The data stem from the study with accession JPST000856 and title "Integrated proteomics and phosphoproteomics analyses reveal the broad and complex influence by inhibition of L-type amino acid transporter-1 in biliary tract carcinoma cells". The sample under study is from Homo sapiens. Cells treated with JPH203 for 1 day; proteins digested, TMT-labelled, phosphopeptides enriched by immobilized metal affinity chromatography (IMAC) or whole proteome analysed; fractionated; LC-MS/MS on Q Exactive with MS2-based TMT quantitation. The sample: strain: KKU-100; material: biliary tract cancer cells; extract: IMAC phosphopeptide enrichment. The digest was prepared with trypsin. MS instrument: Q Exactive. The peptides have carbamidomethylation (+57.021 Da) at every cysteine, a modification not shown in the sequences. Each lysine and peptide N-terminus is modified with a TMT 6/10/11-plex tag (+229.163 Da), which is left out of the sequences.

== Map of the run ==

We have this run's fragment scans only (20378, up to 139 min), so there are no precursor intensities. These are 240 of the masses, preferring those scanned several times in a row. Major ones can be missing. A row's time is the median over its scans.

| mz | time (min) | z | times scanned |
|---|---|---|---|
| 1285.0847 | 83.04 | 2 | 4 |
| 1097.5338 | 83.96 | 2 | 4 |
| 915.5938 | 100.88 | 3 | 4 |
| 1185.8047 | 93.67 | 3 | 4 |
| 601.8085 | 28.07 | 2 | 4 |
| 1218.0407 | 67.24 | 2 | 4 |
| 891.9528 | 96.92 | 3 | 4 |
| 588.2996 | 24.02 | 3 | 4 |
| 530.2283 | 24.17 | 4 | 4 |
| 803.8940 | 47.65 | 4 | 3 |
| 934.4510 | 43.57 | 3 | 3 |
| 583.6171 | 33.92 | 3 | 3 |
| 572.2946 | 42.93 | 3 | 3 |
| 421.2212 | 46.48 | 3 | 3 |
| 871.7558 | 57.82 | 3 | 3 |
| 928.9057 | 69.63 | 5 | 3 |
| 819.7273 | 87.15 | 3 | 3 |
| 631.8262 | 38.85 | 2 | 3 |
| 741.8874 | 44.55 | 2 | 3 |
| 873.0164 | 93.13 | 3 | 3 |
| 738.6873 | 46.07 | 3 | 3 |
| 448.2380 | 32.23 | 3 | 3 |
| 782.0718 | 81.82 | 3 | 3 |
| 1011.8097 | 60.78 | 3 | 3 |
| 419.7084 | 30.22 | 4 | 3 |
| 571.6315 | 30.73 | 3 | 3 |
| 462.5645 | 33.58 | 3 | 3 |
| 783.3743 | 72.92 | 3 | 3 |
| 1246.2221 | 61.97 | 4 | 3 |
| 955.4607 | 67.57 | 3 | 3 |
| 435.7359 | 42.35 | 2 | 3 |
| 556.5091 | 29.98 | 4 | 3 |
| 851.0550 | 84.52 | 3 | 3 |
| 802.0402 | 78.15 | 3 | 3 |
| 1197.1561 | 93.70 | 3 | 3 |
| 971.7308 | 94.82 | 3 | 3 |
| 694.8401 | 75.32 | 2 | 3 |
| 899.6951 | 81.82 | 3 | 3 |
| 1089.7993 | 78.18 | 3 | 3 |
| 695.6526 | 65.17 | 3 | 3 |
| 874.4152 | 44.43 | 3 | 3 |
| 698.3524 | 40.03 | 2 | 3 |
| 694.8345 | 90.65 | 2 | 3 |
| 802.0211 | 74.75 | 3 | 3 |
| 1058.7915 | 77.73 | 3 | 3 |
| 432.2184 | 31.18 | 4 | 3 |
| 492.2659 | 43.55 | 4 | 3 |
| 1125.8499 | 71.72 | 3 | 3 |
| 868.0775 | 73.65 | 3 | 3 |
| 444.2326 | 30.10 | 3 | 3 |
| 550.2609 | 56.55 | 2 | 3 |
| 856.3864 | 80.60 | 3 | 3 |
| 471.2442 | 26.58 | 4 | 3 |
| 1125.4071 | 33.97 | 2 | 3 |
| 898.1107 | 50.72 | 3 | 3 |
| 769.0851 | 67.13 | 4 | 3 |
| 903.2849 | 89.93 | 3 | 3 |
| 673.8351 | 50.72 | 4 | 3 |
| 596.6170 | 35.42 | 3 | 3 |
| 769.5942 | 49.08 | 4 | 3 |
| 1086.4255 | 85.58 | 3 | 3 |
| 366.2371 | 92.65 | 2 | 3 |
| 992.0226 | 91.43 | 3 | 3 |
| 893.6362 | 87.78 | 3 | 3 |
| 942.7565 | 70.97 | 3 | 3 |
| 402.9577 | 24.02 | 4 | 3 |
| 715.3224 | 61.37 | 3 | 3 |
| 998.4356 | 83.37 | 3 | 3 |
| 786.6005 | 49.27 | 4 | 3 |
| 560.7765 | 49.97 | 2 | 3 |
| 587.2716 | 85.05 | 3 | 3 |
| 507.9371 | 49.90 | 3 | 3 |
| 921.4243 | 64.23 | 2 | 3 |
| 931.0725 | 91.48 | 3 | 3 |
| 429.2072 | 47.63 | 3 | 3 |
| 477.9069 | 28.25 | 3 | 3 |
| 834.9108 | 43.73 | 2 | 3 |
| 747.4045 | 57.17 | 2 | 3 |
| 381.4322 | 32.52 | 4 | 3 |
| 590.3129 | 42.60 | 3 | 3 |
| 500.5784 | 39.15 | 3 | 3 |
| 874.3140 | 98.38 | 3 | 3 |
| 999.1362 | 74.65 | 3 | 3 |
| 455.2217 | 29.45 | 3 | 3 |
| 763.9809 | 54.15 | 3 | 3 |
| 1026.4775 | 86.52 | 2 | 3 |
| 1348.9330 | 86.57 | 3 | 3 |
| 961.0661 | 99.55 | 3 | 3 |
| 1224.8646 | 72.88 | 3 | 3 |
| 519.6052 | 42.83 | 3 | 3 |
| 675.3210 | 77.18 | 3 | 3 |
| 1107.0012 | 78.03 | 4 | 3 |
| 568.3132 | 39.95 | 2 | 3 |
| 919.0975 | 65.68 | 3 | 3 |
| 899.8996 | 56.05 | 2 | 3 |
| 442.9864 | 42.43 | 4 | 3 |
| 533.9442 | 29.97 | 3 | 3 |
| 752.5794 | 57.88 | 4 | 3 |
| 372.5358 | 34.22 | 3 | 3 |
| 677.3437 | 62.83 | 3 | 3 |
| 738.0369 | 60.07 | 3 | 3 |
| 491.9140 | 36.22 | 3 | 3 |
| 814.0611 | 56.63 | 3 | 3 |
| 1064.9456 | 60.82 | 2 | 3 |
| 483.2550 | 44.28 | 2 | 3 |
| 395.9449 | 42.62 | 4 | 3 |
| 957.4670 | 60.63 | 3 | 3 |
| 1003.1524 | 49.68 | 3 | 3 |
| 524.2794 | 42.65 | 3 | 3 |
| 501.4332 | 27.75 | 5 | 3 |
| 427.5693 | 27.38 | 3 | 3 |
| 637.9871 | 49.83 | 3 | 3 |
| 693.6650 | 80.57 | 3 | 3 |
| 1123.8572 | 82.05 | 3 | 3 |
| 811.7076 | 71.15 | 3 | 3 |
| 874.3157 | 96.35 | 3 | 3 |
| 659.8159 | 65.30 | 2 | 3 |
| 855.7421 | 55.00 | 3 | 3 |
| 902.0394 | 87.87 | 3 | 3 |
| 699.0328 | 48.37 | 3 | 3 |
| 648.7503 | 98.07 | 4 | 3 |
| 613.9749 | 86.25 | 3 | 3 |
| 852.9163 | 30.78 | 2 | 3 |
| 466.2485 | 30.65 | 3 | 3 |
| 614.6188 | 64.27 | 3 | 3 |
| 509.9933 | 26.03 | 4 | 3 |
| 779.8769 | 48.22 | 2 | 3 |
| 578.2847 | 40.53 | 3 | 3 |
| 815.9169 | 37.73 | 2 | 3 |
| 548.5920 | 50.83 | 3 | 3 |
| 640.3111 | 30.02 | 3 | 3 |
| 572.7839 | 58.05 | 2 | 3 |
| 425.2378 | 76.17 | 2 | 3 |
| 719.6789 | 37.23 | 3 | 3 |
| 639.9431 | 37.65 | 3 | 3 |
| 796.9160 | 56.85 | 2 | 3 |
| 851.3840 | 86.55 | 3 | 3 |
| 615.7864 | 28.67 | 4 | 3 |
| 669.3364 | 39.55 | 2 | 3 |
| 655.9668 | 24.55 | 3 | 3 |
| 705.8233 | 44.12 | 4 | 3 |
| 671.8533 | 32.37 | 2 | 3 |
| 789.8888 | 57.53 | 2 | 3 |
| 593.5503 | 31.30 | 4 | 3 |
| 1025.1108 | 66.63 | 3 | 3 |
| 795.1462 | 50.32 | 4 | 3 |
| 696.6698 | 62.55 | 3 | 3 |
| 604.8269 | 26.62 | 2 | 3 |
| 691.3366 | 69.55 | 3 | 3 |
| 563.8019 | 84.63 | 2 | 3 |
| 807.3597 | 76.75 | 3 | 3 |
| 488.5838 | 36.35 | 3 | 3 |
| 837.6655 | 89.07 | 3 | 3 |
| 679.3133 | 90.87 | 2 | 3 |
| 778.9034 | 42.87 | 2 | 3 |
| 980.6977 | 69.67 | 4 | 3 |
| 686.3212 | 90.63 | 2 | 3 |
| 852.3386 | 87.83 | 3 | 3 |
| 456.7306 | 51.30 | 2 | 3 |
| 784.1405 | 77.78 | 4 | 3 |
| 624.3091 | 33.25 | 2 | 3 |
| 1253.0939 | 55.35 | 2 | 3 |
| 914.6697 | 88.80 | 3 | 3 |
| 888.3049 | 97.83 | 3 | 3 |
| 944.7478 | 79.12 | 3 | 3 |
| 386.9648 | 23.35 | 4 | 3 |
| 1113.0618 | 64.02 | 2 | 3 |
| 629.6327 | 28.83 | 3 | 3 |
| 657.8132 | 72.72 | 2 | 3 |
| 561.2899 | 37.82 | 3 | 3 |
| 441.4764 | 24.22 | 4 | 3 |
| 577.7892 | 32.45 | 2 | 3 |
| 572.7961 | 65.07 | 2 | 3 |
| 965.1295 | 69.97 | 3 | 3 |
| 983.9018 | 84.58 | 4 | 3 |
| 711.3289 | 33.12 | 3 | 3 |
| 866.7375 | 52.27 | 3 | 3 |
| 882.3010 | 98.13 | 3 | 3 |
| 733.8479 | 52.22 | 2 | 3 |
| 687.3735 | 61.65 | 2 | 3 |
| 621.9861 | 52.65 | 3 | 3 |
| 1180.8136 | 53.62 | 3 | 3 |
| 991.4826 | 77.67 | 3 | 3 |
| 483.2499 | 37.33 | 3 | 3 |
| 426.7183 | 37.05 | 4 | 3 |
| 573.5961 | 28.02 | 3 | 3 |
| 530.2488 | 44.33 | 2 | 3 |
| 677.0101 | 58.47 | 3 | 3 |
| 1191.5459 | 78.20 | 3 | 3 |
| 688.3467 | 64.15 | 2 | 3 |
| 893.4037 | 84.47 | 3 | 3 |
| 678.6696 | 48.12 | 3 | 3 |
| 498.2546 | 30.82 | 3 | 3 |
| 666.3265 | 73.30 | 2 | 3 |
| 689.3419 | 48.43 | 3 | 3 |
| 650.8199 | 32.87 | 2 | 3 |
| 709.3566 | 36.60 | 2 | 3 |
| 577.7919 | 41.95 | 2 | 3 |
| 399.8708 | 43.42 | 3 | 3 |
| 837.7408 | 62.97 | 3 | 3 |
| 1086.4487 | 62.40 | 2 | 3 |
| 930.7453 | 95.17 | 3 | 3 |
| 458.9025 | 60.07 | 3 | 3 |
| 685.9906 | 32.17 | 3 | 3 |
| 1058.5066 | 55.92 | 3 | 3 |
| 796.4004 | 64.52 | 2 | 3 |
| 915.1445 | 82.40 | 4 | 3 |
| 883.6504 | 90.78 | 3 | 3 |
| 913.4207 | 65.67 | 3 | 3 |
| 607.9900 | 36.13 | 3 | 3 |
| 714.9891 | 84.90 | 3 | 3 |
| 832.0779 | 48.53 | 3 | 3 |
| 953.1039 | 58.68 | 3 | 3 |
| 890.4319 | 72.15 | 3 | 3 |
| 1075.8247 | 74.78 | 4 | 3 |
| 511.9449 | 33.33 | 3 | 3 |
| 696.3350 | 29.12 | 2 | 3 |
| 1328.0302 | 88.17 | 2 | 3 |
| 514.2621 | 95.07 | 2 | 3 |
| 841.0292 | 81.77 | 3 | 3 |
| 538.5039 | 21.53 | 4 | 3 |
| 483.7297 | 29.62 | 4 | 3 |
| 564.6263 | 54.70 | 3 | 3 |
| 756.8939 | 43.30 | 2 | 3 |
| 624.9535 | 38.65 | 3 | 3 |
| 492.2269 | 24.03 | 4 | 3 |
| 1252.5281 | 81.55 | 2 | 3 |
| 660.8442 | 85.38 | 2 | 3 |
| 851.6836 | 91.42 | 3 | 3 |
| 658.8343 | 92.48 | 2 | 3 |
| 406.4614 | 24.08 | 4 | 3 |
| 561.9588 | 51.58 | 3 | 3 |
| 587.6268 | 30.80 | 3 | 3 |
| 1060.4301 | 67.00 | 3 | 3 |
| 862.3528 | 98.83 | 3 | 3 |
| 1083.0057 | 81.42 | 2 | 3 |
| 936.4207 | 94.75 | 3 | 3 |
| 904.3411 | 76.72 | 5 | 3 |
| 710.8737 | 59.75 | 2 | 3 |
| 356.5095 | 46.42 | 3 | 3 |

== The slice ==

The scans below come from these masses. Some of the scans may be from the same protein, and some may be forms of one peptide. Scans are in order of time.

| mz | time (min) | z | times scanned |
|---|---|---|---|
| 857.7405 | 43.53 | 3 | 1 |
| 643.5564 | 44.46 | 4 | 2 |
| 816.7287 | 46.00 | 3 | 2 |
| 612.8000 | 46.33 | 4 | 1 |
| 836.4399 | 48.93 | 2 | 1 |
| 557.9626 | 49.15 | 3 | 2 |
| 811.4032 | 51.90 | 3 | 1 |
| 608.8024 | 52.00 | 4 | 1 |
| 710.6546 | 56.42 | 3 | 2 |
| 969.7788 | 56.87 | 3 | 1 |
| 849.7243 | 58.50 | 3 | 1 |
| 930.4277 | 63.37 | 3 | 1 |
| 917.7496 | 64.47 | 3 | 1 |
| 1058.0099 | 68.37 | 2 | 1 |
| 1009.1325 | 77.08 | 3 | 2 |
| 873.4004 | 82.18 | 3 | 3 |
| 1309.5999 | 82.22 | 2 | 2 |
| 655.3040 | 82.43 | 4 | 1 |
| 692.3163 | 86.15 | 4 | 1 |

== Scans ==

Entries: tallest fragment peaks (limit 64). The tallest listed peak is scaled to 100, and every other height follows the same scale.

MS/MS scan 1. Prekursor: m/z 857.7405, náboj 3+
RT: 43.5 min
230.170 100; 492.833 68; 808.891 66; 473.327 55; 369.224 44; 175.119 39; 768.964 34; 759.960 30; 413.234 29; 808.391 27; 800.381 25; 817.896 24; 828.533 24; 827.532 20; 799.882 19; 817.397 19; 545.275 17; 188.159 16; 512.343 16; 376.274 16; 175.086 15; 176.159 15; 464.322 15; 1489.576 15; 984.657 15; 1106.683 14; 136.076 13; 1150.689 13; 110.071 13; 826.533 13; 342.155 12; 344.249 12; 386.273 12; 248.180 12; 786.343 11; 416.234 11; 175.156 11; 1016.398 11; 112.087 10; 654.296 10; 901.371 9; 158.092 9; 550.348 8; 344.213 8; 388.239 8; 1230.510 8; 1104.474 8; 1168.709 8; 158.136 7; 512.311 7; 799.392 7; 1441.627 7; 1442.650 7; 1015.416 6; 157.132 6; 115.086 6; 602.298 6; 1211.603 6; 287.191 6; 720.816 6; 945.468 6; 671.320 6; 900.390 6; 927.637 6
Interpreted peaks: y(1) 376.274, y(2) 473.327, y(4) 927.637, y(4)^2 464.322, y(5) 984.657, y(5)^2 492.833, b(1) 287.191, b(2) 416.234, b(3) 545.275, b(4) 602.298, b(5)-98 671.320, b(6)-98 786.343, b(7)-98 901.371, b(8)-98 1016.398, b(12)-98 1489.576, a(2) 388.239, whole tag 230.170
Interpretation: GEEGS[Phospho]DDDETENGPKPK, confident, 99%
From: RNA polymerase-associated protein CTR9 homolog (CTR9, Q6PD62)

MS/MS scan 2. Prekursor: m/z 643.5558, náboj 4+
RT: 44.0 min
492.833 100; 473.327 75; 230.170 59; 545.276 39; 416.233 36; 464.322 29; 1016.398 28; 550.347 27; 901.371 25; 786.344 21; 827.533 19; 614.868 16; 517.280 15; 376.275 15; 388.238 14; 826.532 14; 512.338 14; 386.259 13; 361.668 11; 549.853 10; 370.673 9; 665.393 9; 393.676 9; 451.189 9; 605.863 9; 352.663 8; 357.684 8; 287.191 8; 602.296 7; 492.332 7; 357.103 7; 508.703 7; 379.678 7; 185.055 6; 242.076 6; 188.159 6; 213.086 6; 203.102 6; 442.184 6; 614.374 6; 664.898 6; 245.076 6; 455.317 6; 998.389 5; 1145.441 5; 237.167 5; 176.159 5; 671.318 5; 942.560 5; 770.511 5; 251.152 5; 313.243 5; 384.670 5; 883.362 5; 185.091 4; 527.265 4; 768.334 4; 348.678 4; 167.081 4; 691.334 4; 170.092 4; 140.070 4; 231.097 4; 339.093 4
Same neutral mass as scan 1, at another charge. The peaks in common include scan 1's b(1), b(2), b(3), b(4), y(1), y(2), y(4)^2 and y(5)^2.
Interpreted peaks: y(1) 376.275, y(2) 473.327, y(2)^2 237.167, y(4)^2 464.322, y(5)^2 492.833, y(6)^2 549.853, y(7)^2 614.374, y(8)^2 664.898, b(1) 287.191, b(2) 416.233, b(3) 545.276, b(4) 602.296, y(2)-18 455.317, y(7)-17^2 605.863, b(3)-18 527.265, b(5)-98 671.318, b(6)-98 786.344, b(7)-98 901.371, b(8)-98 1016.398, b(9)-98 1145.441, a(2) 388.238, a(3) 517.280, internal ET-28 203.102, internal ET-18 213.086, internal ET 231.097, internal DE 245.076, internal GPK 512.338, whole tag 230.170
Interpretation: GEEGS[Phospho]DDDETENGPKPK, confident, 99%
From: RNA polymerase-associated protein CTR9 homolog (CTR9, Q6PD62)

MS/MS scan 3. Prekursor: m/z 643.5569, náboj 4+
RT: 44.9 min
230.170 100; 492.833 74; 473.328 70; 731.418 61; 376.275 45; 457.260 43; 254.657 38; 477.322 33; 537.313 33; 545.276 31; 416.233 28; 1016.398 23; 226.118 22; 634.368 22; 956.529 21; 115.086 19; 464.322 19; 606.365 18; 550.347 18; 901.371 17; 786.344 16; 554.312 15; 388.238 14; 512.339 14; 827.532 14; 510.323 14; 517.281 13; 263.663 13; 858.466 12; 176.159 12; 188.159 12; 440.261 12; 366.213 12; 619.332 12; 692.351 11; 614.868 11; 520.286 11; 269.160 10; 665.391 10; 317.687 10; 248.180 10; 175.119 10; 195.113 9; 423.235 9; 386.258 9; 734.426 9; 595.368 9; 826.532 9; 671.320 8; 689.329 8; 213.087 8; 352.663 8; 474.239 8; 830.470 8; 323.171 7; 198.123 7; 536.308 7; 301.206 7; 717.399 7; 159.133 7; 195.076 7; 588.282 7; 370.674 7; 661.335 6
Same neutral mass as scan 1, in a different charge state. Shared peaks include scan 1's b(2), b(3), y(1), y(2), y(4)^2 and y(5)^2.
Interpreted peaks: y(1) 376.275, y(2) 473.328, y(4)^2 464.322, y(5)^2 492.833, b(2) 416.233, b(3) 545.276, b(5)-98 671.320, b(6)-98 786.344, b(7)-98 901.371, b(8)-98 1016.398, a(2) 388.238, a(3) 517.281, internal GPK 512.339, whole tag 230.170
Interpretation: GEEGS[Phospho]DDDETENGPKPK, fairly confident, 95%
From: RNA polymerase-associated protein CTR9 homolog (CTR9, Q6PD62)

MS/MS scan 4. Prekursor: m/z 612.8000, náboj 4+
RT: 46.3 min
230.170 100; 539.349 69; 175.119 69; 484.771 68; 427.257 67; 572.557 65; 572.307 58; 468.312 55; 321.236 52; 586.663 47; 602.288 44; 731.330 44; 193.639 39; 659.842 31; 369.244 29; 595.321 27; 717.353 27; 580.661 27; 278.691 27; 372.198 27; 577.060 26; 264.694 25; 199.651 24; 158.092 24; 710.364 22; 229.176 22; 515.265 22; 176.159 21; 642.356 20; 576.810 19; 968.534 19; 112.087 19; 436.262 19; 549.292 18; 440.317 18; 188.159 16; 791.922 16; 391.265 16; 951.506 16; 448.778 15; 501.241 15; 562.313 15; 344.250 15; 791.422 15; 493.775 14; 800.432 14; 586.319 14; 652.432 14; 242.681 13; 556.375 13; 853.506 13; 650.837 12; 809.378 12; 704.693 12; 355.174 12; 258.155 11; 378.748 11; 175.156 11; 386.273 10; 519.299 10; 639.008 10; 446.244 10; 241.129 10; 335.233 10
Interpreted peaks: y(1) 175.119, b(1) 386.273, b(1)^2 193.639, b(3) 556.375, b(3)^2 278.691, b(4)^2 335.233, y(1)-17 158.092, y(2)-64 258.155, y(3)-64 372.198, y(4)-64 501.241, y(5)-64 602.288, y(6)-64 731.330, b(2)-17 468.312, b(3)-17 539.349, b(4)-17 652.432, b(6)-98 853.506, b(6)-98^2 427.257, b(7)-98 968.534, b(7)-98^2 484.771, b(8)-98^2 549.292, imm R-17 112.087, whole tag 230.170
Interpretation: RVALS[Phospho]DDETKETENM[Oxidation]R, fairly confident, 85%; or something else, doubtful, 15%
From: DNA polymerase delta subunit 3 (POLD3, Q15054)

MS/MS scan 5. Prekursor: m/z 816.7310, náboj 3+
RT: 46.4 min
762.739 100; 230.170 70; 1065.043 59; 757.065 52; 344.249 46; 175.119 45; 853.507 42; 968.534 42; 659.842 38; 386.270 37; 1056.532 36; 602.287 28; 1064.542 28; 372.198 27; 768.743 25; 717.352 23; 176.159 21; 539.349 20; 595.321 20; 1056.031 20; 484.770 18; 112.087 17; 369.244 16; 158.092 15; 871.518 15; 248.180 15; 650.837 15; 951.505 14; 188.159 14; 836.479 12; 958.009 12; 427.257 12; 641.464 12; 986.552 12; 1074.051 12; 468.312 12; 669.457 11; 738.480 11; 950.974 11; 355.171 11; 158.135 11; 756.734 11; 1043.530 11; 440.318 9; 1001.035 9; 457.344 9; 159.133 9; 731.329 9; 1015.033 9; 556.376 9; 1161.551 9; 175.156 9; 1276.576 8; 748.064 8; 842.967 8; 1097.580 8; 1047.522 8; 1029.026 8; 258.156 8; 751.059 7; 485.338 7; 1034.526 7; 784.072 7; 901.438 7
The same neutral mass as scan 4, at another charge and at about the same time. Recurring here: scan 4's b(1), b(3) and y(1).
Interpreted peaks: y(1) 175.119, b(1) 386.270, b(2) 485.338, b(3) 556.376, b(4) 669.457, y(1)-17 158.092, y(2)-64 258.156, y(3)-64 372.198, y(5)-64 602.287, y(6)-64 731.329, b(2)-17 468.312, b(3)-17 539.349, b(5)-98 738.480, b(6)-98 853.507, b(6)-98^2 427.257, b(7)-98 968.534, b(7)-98^2 484.770, b(8)-98 1097.580, b(11)-98^2 842.967, b(13)-98^2 958.009, b(14)-98^2 1015.033, a(2) 457.344, a(4) 641.464, precursor-98^3 784.072, imm R-17 112.087, whole tag 230.170
Interpretation: RVALS[Phospho]DDETKETENM[Oxidation]R, confident, 99%
From: DNA polymerase delta subunit 3 (POLD3, Q15054)

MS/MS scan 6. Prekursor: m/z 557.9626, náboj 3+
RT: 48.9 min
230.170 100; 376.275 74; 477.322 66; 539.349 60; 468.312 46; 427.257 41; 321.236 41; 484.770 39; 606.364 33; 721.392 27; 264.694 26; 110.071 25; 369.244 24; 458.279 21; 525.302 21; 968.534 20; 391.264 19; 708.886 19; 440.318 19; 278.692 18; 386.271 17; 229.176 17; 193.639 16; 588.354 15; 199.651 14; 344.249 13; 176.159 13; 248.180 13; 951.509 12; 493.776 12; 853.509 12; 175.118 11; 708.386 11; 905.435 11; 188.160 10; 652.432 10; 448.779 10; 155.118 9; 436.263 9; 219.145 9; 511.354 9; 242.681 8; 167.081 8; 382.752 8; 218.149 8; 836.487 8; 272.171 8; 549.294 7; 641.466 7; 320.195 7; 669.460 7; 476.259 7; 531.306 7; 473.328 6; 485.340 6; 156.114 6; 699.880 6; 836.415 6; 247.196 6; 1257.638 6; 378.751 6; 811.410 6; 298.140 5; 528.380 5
Compared with scan 4, this peptide measures about 776.30 Da lighter. Shared peaks include scan 4's b(1), b(1)^2 and b(3)^2.
Interpreted peaks: y(1) 376.275, y(2) 477.322, y(3) 606.364, y(4) 721.392, y(5) 836.415, b(1) 386.271, b(1)^2 193.639, b(2) 485.340, b(3)^2 278.692, b(4) 669.460, y(3)-18 588.354, y(6)-98 905.435, b(2)-17 468.312, b(3)-17 539.349, b(4)-17 652.432, b(6)-98 853.509, b(6)-98^2 427.257, b(7)-98 968.534, b(7)-98^2 484.770, b(8)-98^2 549.294, a(3) 528.380, a(4) 641.466, precursor-98^3 525.302, whole tag 230.170
Interpretation: RVALS[Phospho]DDETK, confident, 99%
From: DNA polymerase delta subunit 3 (POLD3, Q15054)

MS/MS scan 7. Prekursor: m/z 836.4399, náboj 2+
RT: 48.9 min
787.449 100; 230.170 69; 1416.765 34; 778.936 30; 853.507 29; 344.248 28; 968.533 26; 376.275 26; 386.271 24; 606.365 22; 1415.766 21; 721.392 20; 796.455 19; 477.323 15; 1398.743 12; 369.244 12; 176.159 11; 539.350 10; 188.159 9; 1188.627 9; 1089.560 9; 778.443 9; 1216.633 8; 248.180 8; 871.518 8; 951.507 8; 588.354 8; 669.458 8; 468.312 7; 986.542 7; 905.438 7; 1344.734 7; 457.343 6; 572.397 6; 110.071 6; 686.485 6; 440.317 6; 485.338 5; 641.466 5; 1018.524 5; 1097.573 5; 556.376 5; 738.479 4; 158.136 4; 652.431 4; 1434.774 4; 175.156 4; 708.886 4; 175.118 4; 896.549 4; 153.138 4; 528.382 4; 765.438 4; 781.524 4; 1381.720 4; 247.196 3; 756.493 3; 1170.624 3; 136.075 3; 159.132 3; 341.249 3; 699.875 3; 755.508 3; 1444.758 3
Same neutral mass as scan 6, at another charge and at about the same time. Shared peaks include that scan's b(1), b(2), b(4), y(1), y(2), y(3) and y(4).
Interpreted peaks: y(1) 376.275, y(2) 477.323, y(3) 606.365, y(4) 721.392, b(1) 386.271, b(2) 485.338, b(3) 556.376, b(4) 669.458, y(3)-18 588.354, y(6)-98 905.438, y(7)-98 1018.524, y(8)-98 1089.560, y(9)-98 1188.627, b(2)-17 468.312, b(3)-17 539.350, b(4)-17 652.431, b(5)-98 738.479, b(6)-98 853.507, b(7)-98 968.533, b(8)-98 1097.573, a(2) 457.343, a(3) 528.382, a(4) 641.466, precursor-98^2 787.449, whole tag 230.170
Interpretation: RVALS[Phospho]DDETK, confident, 99%
From: DNA polymerase delta subunit 3 (POLD3, Q15054)

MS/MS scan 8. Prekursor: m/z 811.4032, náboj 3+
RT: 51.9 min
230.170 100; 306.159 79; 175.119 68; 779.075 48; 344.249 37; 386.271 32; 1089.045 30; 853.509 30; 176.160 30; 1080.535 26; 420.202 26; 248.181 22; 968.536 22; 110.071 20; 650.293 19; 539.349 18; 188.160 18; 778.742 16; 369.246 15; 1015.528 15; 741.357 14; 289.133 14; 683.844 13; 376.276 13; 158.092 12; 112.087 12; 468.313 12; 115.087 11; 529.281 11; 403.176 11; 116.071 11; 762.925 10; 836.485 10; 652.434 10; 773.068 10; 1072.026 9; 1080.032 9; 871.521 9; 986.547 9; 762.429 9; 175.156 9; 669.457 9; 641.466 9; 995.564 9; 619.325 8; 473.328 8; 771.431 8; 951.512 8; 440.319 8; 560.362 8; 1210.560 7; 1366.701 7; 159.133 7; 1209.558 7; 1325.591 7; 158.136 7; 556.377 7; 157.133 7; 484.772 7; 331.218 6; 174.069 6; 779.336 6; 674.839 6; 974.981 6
Compared with scan 4, the neutral mass is about 15.98 Da lighter. Recurring here: that scan's b(1), b(3) and y(1).
Interpreted peaks: y(1) 175.119, y(2) 306.159, y(3) 420.202, y(5) 650.293, y(6) 779.336, y(8)^2 619.325, y(9)^2 683.844, y(10)^2 741.357, b(1) 386.271, b(3) 556.377, b(4) 669.457, y(1)-17 158.092, y(2)-17 289.133, y(3)-17 403.176, y(9)-18^2 674.839, y(15)-98^2 974.981, b(2)-17 468.313, b(3)-17 539.349, b(4)-17 652.434, b(6)-98 853.509, b(7)-98 968.536, b(7)-98^2 484.772, a(4) 641.466, precursor-98^3 778.742, imm R-17 112.087, whole tag 230.170
Interpretation: RVALS[Phospho]DDETKETENMR, confident, 99%
From: DNA polymerase delta subunit 3 (POLD3, Q15054)

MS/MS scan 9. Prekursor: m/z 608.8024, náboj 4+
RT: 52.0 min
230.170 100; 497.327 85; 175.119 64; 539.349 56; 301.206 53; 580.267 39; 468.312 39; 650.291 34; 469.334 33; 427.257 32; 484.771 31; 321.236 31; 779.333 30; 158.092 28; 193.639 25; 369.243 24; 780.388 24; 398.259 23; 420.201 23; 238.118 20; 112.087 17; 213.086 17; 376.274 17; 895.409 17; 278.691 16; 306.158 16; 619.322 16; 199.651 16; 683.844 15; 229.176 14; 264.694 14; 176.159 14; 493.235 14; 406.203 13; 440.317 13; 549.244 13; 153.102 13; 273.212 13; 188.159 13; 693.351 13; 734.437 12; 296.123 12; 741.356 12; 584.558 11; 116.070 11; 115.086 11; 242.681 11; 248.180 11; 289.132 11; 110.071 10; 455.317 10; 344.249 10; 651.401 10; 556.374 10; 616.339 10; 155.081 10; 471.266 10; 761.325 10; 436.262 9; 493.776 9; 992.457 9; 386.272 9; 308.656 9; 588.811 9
The same neutral mass as scan 8, at another charge and at about the same time. Shared peaks include that scan's y(1), y(2), y(3), y(5), y(6), y(8)^2, y(9)^2 and y(10)^2.
Interpreted peaks: y(1) 175.119, y(2) 306.158, y(3) 420.201, y(4) 549.244, y(5) 650.291, y(6) 779.333, y(8)^2 619.322, y(9)^2 683.844, y(10)^2 741.356, b(1) 386.272, b(1)^2 193.639, b(3) 556.374, b(3)^2 278.691, y(1)-17 158.092, y(2)-17 289.132, y(6)-18 761.325, b(2)-17 468.312, b(3)-17 539.349, b(6)-98^2 427.257, b(7)-98^2 484.771, imm R-17 112.087, whole tag 230.170
Interpretation: RVALS[Phospho]DDETKETENMR, confident, 99%
From: DNA polymerase delta subunit 3 (POLD3, Q15054)

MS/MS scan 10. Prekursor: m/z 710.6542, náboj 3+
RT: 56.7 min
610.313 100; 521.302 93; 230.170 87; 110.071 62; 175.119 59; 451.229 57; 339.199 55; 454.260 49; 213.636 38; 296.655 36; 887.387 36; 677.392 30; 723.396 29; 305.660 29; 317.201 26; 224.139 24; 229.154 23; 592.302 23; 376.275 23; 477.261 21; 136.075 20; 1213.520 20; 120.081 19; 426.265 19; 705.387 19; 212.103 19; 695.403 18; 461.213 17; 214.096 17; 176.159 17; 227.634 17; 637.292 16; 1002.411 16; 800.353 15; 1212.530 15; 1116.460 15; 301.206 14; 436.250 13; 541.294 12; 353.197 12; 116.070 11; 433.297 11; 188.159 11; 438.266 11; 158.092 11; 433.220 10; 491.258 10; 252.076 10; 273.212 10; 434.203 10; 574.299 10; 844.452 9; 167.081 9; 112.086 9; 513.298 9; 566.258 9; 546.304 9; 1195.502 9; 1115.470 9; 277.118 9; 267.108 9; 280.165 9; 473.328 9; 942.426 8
Interpreted peaks: y(1) 175.119, y(3) 451.229, y(4) 566.258, y(5) 637.292, y(6) 800.353, y(7) 887.387, y(9) 1115.470, y(10) 1212.530, b(1) 317.201, b(2) 454.260, b(2)^2 227.634, b(3) 541.294, y(1)-17 158.092, y(3)-18 433.220, y(3)-17 434.203, y(10)-17 1195.502, b(2)-18 436.250, b(4)-98 610.313, b(4)-98^2 305.660, b(5)-98 723.396, a(2) 426.265, a(3) 513.298, internal PN 212.103, internal FE 277.118, imm H 110.071, imm R-17 112.086, imm F 120.081, imm Y 136.075, whole tag 230.170
Interpretation: SHSS[Phospho]LPPNNSYADFER, confident, 98%
From: Death-associated protein kinase 3 (DAPK3, O43293)

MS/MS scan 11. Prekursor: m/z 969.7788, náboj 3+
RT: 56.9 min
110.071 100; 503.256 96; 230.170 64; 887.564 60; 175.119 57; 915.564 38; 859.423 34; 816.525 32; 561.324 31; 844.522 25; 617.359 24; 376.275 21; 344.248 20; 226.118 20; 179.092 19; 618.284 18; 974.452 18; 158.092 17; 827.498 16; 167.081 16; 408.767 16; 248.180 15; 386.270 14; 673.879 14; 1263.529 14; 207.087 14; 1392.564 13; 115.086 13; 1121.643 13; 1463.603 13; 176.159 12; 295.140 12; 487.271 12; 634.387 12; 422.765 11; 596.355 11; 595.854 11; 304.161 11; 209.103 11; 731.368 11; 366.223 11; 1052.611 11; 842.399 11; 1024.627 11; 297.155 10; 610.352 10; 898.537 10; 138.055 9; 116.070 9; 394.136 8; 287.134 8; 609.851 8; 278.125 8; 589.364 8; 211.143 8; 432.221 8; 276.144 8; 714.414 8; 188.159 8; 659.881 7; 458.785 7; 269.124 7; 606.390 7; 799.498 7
Interpreted peaks: y(1) 175.119, y(2) 304.161, y(3) 432.221, y(4) 503.256, y(5) 618.284, y(6) 731.368, y(7) 859.423, y(8) 974.452, y(10) 1263.529, y(11) 1392.564, y(12) 1463.603, b(1) 386.270, b(3) 634.387, b(4)^2 366.223, b(5) 844.522, b(5)^2 422.765, b(6) 915.564, b(7) 1052.611, y(1)-17 158.092, y(2)-17 287.134, y(7)-17 842.399, b(3)-17 617.359, b(4)-17 714.414, b(5)-17 827.498, b(6)-17 898.537, b(8)-98 1121.643, b(8)-98^2 561.324, b(9)-98^2 609.851, b(10)-98^2 673.879, a(3) 606.390, a(5) 816.525, a(6) 887.564, a(7) 1024.627, internal AH 209.103, internal PL 211.143, internal PQ 226.118, internal PQA 297.155, imm H 110.071, whole tag 230.170, b(9)-98^2 M+1 610.352
Interpretation: RTFPLAHS[Phospho]PQAECEDQLDAQER, confident, 99%
From: KAT8 regulatory NSL complex subunit 1 (KANSL1, Q7Z3B3)

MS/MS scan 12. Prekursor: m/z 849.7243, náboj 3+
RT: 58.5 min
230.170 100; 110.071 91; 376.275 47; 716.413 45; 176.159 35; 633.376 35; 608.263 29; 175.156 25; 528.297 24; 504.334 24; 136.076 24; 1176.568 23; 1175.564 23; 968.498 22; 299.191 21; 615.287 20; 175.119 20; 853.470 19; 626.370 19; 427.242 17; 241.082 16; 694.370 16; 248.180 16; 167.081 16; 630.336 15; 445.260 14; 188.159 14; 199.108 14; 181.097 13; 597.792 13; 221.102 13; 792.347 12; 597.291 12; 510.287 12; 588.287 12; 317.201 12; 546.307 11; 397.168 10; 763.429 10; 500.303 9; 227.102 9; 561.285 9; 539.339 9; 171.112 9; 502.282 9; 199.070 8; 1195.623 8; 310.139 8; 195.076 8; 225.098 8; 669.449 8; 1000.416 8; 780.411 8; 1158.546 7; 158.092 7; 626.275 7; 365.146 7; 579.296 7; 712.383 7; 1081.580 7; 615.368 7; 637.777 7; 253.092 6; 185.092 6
Interpreted peaks: y(1) 376.275, y(2) 504.334, y(3) 633.376, y(4) 780.411, b(1) 317.201, b(2) 445.260, b(3) 626.275, y(3)-18 615.368, y(4)-64 716.413, y(5)-64 853.470, y(6)-64 968.498, y(7)-64 1081.580, y(8)-64 1195.623, b(3)-98 528.297, b(3)-18 608.263, b(5)-98 712.383, b(5)-18 792.347, imm H 110.071, whole tag 230.170
Interpretation: SQT[Phospho]PSPS[Phospho]TLNIDHM[Oxidation]EQK, doubtful, 25%; or SQT[Phospho]PS[Phospho]PSTLNIDHM[Oxidation]EQK, doubtful, 20%; or SQT[Phospho]PSPST[Phospho]LNIDHM[Oxidation]EQK, doubtful, 20%; or S[Phospho]QTPSPS[Phospho]TLNIDHM[Oxidation]EQK, doubtful, 10%; or something else, doubtful, 25%
The peaks do not settle the modification site.
From: Ral GTPase-activating protein subunit alpha-1 (RALGAPA1, Q6GYQ0), if the peptide is right

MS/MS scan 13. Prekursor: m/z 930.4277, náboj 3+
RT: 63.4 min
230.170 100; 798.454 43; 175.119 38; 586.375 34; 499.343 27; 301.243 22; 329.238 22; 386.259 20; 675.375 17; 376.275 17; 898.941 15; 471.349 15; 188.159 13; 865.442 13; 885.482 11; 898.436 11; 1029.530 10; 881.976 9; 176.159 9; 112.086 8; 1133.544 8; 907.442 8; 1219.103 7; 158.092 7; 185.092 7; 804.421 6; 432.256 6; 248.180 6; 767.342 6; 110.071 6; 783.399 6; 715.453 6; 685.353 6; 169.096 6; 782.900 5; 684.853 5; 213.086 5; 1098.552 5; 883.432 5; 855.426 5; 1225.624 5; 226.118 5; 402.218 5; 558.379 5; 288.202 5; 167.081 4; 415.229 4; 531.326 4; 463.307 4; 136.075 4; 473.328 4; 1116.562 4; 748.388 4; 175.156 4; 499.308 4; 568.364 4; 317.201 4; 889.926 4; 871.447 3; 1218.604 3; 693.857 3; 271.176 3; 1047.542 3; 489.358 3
Interpreted peaks: y(1) 175.119, y(2) 288.202, y(4) 432.256, y(5) 531.326, y(7) 675.375, y(8) 804.421, b(1) 329.238, b(2) 386.259, b(3) 499.343, b(4) 586.375, b(6) 798.454, b(7) 885.482, b(11) 1225.624, b(13)^2 748.388, y(1)-17 158.092, y(2)-17 271.176, y(4)-17 415.229, y(11)-98 1029.530, b(4)-18 568.364, b(14)-98^2 782.900, a(1) 301.243, a(3) 471.349, a(4) 558.379, internal SP-18 167.081, internal PA 169.096, internal SP 185.092, internal PD 213.086, internal PAG 226.118, imm R-17 112.086, whole tag 230.170, b(14)-98^2 M+1 783.399
Interpretation: VGLSPDSPAGDRNS[Phospho]VGS[Phospho]EGSVGSIR, leaning, 70%; or VGLSPDS[Phospho]PAGDRNSVGS[Phospho]EGSVGSIR, doubtful, 25%
The peaks do not settle the modification site.
From: Caskin-2 (CASKIN2, Q8WXE0)

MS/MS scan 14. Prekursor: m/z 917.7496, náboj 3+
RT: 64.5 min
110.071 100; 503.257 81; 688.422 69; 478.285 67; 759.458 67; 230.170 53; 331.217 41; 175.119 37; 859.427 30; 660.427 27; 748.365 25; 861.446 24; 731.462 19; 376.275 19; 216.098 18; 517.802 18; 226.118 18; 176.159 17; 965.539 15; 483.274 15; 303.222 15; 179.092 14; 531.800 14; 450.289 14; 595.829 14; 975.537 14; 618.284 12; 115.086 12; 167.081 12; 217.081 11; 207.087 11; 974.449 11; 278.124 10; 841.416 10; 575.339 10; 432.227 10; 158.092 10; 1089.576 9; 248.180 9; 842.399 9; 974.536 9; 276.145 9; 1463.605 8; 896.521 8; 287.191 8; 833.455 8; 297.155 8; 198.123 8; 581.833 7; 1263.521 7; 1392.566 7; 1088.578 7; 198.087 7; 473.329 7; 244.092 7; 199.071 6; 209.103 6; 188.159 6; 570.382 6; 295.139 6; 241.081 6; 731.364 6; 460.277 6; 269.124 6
Relative to scan 11, the neutral mass is about 156.09 Da lighter. Recurring here: scan 11's y(4), y(5), y(6), y(7), y(8), y(10), y(11) and y(12). Shifted by that mass: that scan's b(5) to 688.422 (b(4) here), b(6) to 759.458 (b(5) here), b(7) to 896.521 (b(6) here).
Interpreted peaks: y(1) 175.119, y(4) 503.257, y(5) 618.284, y(6) 731.364, y(7) 859.427, y(8) 974.449, y(10) 1263.521, y(11) 1392.566, y(12) 1463.605, b(1) 331.217, b(2) 478.285, b(3) 575.339, b(4) 688.422, b(5) 759.458, b(6) 896.521, y(1)-17 158.092, y(7)-18 841.416, y(7)-17 842.399, b(2)-18 460.277, b(7)-98 965.539, b(7)-98^2 483.274, b(8)-98^2 531.800, b(9)-98^2 595.829, a(1) 303.222, a(2) 450.289, a(4) 660.427, a(5) 731.462, internal PQ-28 198.123, internal AH 209.103, internal DQ-28 216.098, internal PQ 226.118, internal DQ 244.092, internal PQA 297.155, imm H 110.071, whole tag 230.170
Interpretation: TFPLAHS[Phospho]PQAECEDQLDAQER, confident, 99%
From: KAT8 regulatory NSL complex subunit 1 (KANSL1, Q7Z3B3)

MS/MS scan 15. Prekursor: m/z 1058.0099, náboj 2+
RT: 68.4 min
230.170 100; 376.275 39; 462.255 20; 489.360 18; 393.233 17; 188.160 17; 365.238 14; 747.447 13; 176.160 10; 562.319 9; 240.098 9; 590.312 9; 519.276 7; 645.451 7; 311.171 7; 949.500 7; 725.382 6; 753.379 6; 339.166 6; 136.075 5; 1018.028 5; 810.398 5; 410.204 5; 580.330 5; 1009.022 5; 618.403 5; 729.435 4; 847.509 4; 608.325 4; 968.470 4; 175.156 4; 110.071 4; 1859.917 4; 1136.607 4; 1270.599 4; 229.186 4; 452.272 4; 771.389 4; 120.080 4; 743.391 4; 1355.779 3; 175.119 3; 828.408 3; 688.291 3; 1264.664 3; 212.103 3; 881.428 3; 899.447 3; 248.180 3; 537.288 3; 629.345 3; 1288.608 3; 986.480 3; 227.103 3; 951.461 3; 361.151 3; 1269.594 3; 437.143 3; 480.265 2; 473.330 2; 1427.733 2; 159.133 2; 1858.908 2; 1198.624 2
Interpreted peaks: y(1) 376.275, y(2) 489.360, y(3) 618.403, y(4) 747.447, y(6) 949.500, b(1) 393.233, b(2) 480.265, b(3) 537.288, b(4) 608.325, b(5) 771.389, b(6) 828.408, b(7) 899.447, y(4)-18 729.435, b(2)-18 462.255, b(3)-18 519.276, b(4)-18 590.312, b(5)-18 753.379, b(6)-18 810.398, b(7)-18 881.428, b(8)-98 968.470, b(11)-98 1269.594, a(1) 365.238, a(2) 452.272, a(4) 580.330, a(5) 743.391, imm Y 136.075, whole tag 230.170, b(11)-98 M+1 1270.599
Interpretation: YSGAYGAS[Phospho]VSDEELK as its M+1 isotope, leaning, 80%; or YSGAYGASVS[Phospho]DEELK as its M+1 isotope, doubtful, 15%
The peaks do not settle the modification site.
From: MICOS complex subunit MIC19 (CHCHD3, Q9NX63)

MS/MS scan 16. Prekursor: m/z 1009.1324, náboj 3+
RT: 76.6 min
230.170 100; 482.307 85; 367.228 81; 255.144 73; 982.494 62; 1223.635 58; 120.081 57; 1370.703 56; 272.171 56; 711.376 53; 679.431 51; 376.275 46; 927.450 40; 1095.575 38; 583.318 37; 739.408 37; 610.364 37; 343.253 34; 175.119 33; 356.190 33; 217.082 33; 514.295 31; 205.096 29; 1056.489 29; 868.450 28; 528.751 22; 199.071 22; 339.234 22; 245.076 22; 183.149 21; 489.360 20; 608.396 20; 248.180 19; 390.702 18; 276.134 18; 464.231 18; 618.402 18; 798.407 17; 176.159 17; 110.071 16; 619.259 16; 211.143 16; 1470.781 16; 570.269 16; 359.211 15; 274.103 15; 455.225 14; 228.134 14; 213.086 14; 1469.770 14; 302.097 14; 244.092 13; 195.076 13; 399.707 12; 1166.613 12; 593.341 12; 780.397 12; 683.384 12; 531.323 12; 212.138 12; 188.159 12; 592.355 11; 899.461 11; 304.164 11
Interpreted peaks: y(1) 175.119, y(2) 272.171, y(4) 482.307, y(5) 610.364, y(6) 739.408, y(7) 868.450, y(8) 982.494, y(9) 1095.575, y(10) 1166.613, y(11) 1223.635, y(12) 1370.703, y(13) 1469.770, b(1) 367.228, b(2) 514.295, y(2)-17 255.144, y(5)-17 593.341, b(3)-98 583.318, b(4)-98 711.376, b(4)-98^2 356.190, b(5)-98 798.407, b(5)-98^2 399.707, b(6)-98 927.450, b(6)-98^2 464.231, b(7)-98 1056.489, b(7)-98^2 528.751, b(8)-18^2 619.259, a(1) 339.234, internal PL-28 183.149, internal SE-18 199.071, internal FG 205.096, internal PL 211.143, internal SE 217.082, internal LN 228.134, internal NE 244.092, internal FGA 276.134, internal VFG 304.164, imm H 110.071, imm F 120.081, whole tag 230.170, y(13) M+1 1470.781
Interpretation: HFS[Phospho]QSEETGNEVFGALNEEQPLPR as its M+1 isotope, fairly confident, 85%; or HFSQS[Phospho]EETGNEVFGALNEEQPLPR as its M+1 isotope, doubtful, 15%
The peaks do not settle the modification site.
From: Ral GTPase-activating protein subunit alpha-1 (RALGAPA1, Q6GYQ0)

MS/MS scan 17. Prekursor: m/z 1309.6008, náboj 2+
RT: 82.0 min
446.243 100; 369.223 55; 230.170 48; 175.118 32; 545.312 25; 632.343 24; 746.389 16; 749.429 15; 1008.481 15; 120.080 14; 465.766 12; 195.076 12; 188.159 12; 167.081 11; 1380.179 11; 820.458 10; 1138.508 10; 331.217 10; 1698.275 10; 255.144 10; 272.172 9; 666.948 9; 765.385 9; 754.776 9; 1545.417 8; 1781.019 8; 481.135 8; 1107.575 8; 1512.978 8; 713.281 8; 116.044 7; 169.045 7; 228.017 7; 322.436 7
Interpreted peaks: y(1) 175.118, y(2) 272.172, y(3) 369.223, b(1) 331.217, b(2) 446.243, b(3) 545.312, b(4) 632.343, b(5) 746.389, b(7) 1008.481, y(2)-17 255.144, y(7)-98 749.429, y(8)-98 820.458, y(11)-98 1107.575, imm F 120.080, whole tag 230.170
Interpretation: TDVSNFDEEFTGEAPTLS[Phospho]PPR, fairly confident, 85%; or TDVSNFDEEFTGEAPT[Phospho]LSPPR, doubtful, 10%
The peaks do not settle the modification site.
From: Serine/threonine-protein kinase N1 (PKN1, Q16512)

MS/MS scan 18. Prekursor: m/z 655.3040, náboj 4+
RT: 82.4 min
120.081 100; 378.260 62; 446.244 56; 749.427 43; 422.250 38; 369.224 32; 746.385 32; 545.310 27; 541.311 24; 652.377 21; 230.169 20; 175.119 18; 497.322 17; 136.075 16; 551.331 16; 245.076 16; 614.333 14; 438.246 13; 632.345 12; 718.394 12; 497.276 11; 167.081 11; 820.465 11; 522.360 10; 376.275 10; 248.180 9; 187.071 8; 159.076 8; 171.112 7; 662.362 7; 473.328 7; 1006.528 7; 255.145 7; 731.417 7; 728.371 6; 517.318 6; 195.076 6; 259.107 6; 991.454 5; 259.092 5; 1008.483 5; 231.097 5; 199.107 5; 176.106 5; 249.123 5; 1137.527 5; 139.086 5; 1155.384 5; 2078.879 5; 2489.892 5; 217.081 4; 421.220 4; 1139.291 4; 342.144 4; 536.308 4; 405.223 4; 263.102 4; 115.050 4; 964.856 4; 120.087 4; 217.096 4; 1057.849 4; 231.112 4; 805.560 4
The same neutral mass as scan 17, at another charge and at about the same time. Recurring here: that scan's b(2), b(3), b(4), b(5), b(7), y(1) and y(3).
Interpreted peaks: y(1) 175.119, y(3) 369.224, b(2) 446.244, b(3) 545.310, b(4) 632.345, b(5) 746.385, b(7) 1008.483, b(8) 1137.527, y(2)-17 255.145, y(4)-98 438.246, y(5)-98 551.331, y(6)-98 652.377, y(7)-98 749.427, y(8)-98 820.465, y(10)-98 1006.528, b(4)-18 614.333, b(5)-18 728.371, b(7)-17 991.454, a(3) 517.318, a(5) 718.394, internal TG 159.076, internal PT-28 171.112, internal GE 187.071, internal PT 199.107, internal DE-28 217.081, internal EE-28 231.097, internal FT-18 231.112, internal DE 245.076, internal FT 249.123, internal EE 259.092, internal FD 263.102, imm F 120.081, whole tag 230.169
Interpretation: TDVSNFDEEFTGEAPTLS[Phospho]PPR, confident, 99%
From: Serine/threonine-protein kinase N1 (PKN1, Q16512)

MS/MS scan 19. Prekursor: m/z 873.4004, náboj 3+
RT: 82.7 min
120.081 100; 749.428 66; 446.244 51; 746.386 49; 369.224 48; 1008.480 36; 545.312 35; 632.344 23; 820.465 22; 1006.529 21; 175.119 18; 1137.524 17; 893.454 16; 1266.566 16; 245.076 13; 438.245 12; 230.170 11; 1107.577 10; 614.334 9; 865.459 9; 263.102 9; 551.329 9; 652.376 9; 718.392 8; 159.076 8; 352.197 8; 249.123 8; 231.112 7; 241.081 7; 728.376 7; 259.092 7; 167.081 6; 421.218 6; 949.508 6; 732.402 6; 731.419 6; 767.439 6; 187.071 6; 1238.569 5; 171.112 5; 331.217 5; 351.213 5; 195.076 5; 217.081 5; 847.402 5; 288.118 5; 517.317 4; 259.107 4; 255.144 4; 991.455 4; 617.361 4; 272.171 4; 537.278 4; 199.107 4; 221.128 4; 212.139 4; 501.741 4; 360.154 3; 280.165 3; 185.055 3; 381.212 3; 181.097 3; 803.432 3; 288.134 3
The same neutral mass as scan 18, in a different charge state and at about the same time. Shared peaks include scan 18's b(2), b(3), b(4), b(5), b(7), b(8), y(1) and y(3).
Interpreted peaks: y(1) 175.119, y(2) 272.171, y(3) 369.224, y(7) 847.402, b(1) 331.217, b(2) 446.244, b(3) 545.312, b(4) 632.344, b(5) 746.386, b(6) 893.454, b(7) 1008.480, b(8) 1137.524, b(9) 1266.566, y(2)-17 255.144, y(3)-18 351.213, y(3)-17 352.197, y(4)-98 438.245, y(5)-98 551.329, y(6)-98 652.376, y(7)-98 749.428, y(8)-98 820.465, y(9)-98 949.508, y(10)-98 1006.529, y(11)-98 1107.577, b(4)-18 614.334, b(5)-18 728.376, b(7)-17 991.455, a(3) 517.317, a(5) 718.392, a(6) 865.459, a(9) 1238.569, internal TG 159.076, internal PT-28 171.112, internal PT-18 181.097, internal GE 187.071, internal PT 199.107, internal DE-28 217.081, internal FT-28 221.128, internal FT-18 231.112, internal EE-18 241.081, internal DE 245.076, internal FT 249.123, internal EE 259.092, internal FD 263.102, internal TGE 288.118, imm F 120.081, whole tag 230.170
Interpretation: TDVSNFDEEFTGEAPTLS[Phospho]PPR, confident, 99%
From: Serine/threonine-protein kinase N1 (PKN1, Q16512)

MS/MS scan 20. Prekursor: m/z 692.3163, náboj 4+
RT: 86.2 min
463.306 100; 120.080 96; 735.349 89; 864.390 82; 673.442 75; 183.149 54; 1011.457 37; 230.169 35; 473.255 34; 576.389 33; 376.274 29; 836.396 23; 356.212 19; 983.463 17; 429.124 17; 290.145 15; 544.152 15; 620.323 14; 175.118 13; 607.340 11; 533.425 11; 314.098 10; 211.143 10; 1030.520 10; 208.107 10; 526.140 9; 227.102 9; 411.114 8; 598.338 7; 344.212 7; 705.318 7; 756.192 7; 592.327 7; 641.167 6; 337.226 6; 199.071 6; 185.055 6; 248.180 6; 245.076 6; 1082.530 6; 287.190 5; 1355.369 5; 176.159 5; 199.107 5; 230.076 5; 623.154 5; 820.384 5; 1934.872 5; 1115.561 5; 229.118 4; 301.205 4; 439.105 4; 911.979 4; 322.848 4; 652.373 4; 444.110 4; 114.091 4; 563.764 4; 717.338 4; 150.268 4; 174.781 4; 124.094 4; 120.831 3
Interpreted peaks: y(1) 376.274, y(2) 463.306, y(3) 576.389, y(4) 673.442, y(4)^2 337.226, b(1) 287.190, b(2) 344.212, b(3) 473.255, b(4) 620.323, b(5) 735.349, b(6) 864.390, b(7) 1011.457, y(10)-18^2 705.318, b(5)-18 717.338, a(4) 592.327, a(6) 836.396, a(7) 983.463, internal LP-28 183.149, internal LP 211.143, internal DL 229.118, internal ND 230.076, internal DE 245.076, imm F 120.080, whole tag 230.169
Interpretation: GGEFDEFVNDDT[Phospho]DDDLPISK, confident, 99%
From: RNA polymerase-associated protein CTR9 homolog (CTR9, Q6PD62)

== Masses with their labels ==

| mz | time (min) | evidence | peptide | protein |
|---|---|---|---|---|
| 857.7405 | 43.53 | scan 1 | GEEGS[Phospho]DDDETENGPKPK | CTR9 |
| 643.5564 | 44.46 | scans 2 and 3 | GEEGS[Phospho]DDDETENGPKPK | CTR9 |
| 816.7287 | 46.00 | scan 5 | RVALS[Phospho]DDETKETENM[Oxidation]R | POLD3 |
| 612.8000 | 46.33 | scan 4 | RVALS[Phospho]DDETKETENM[Oxidation]R | POLD3 |
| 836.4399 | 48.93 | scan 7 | RVALS[Phospho]DDETK | POLD3 |
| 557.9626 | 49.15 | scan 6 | RVALS[Phospho]DDETK | POLD3 |
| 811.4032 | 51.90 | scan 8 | RVALS[Phospho]DDETKETENMR | POLD3 |
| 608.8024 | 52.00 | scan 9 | RVALS[Phospho]DDETKETENMR | POLD3 |
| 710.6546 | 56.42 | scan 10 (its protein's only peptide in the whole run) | SHSS[Phospho]LPPNNSYADFER | DAPK3 (rests on one peptide) |
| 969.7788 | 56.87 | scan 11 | RTFPLAHS[Phospho]PQAECEDQLDAQER | KANSL1 |
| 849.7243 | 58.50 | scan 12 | SQT[Phospho]PSPS[Phospho]TLNIDHM[Oxidation]EQK (only a guess) | RALGAPA1, if the peptide is right |
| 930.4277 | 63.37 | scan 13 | VGLSPDSPAGDRNS[Phospho]VGS[Phospho]EGSVGSIR (site uncertain) | CASKIN2 |
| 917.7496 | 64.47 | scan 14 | TFPLAHS[Phospho]PQAECEDQLDAQER | KANSL1 |
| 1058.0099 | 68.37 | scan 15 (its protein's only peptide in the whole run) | YSGAYGAS[Phospho]VSDEELK as its M+1 isotope (site uncertain) | CHCHD3 (rests on one peptide) |
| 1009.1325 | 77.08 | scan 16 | HFS[Phospho]QSEETGNEVFGALNEEQPLPR as its M+1 isotope (site uncertain) | RALGAPA1 |
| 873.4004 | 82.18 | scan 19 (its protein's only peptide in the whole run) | TDVSNFDEEFTGEAPTLS[Phospho]PPR | PKN1 (rests on one peptide) |
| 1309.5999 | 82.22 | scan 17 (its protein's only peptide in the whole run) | TDVSNFDEEFTGEAPTLS[Phospho]PPR (site uncertain) | PKN1 (rests on one peptide) |
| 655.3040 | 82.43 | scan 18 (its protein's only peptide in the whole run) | TDVSNFDEEFTGEAPTLS[Phospho]PPR | PKN1 (rests on one peptide) |
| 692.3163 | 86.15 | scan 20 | GGEFDEFVNDDT[Phospho]DDDLPISK | CTR9 |

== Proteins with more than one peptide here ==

- Scans 1, 2, 3 and 20: 2 peptides of RNA polymerase-associated protein CTR9 homolog (CTR9, Q6PD62). These scans cover residues 914-933 and 966-982 of its 1173 residues.
- Scans 4, 5, 6, 7, 8 and 9: 2 peptides of DNA polymerase delta subunit 3 (POLD3, Q15054). These scans cover residues 303-318 of its 466 residues.
- Scans 11 and 14: 2 peptides of KAT8 regulatory NSL complex subunit 1 (KANSL1, Q7Z3B3). These scans cover residues 1038-1059 of its 1105 residues.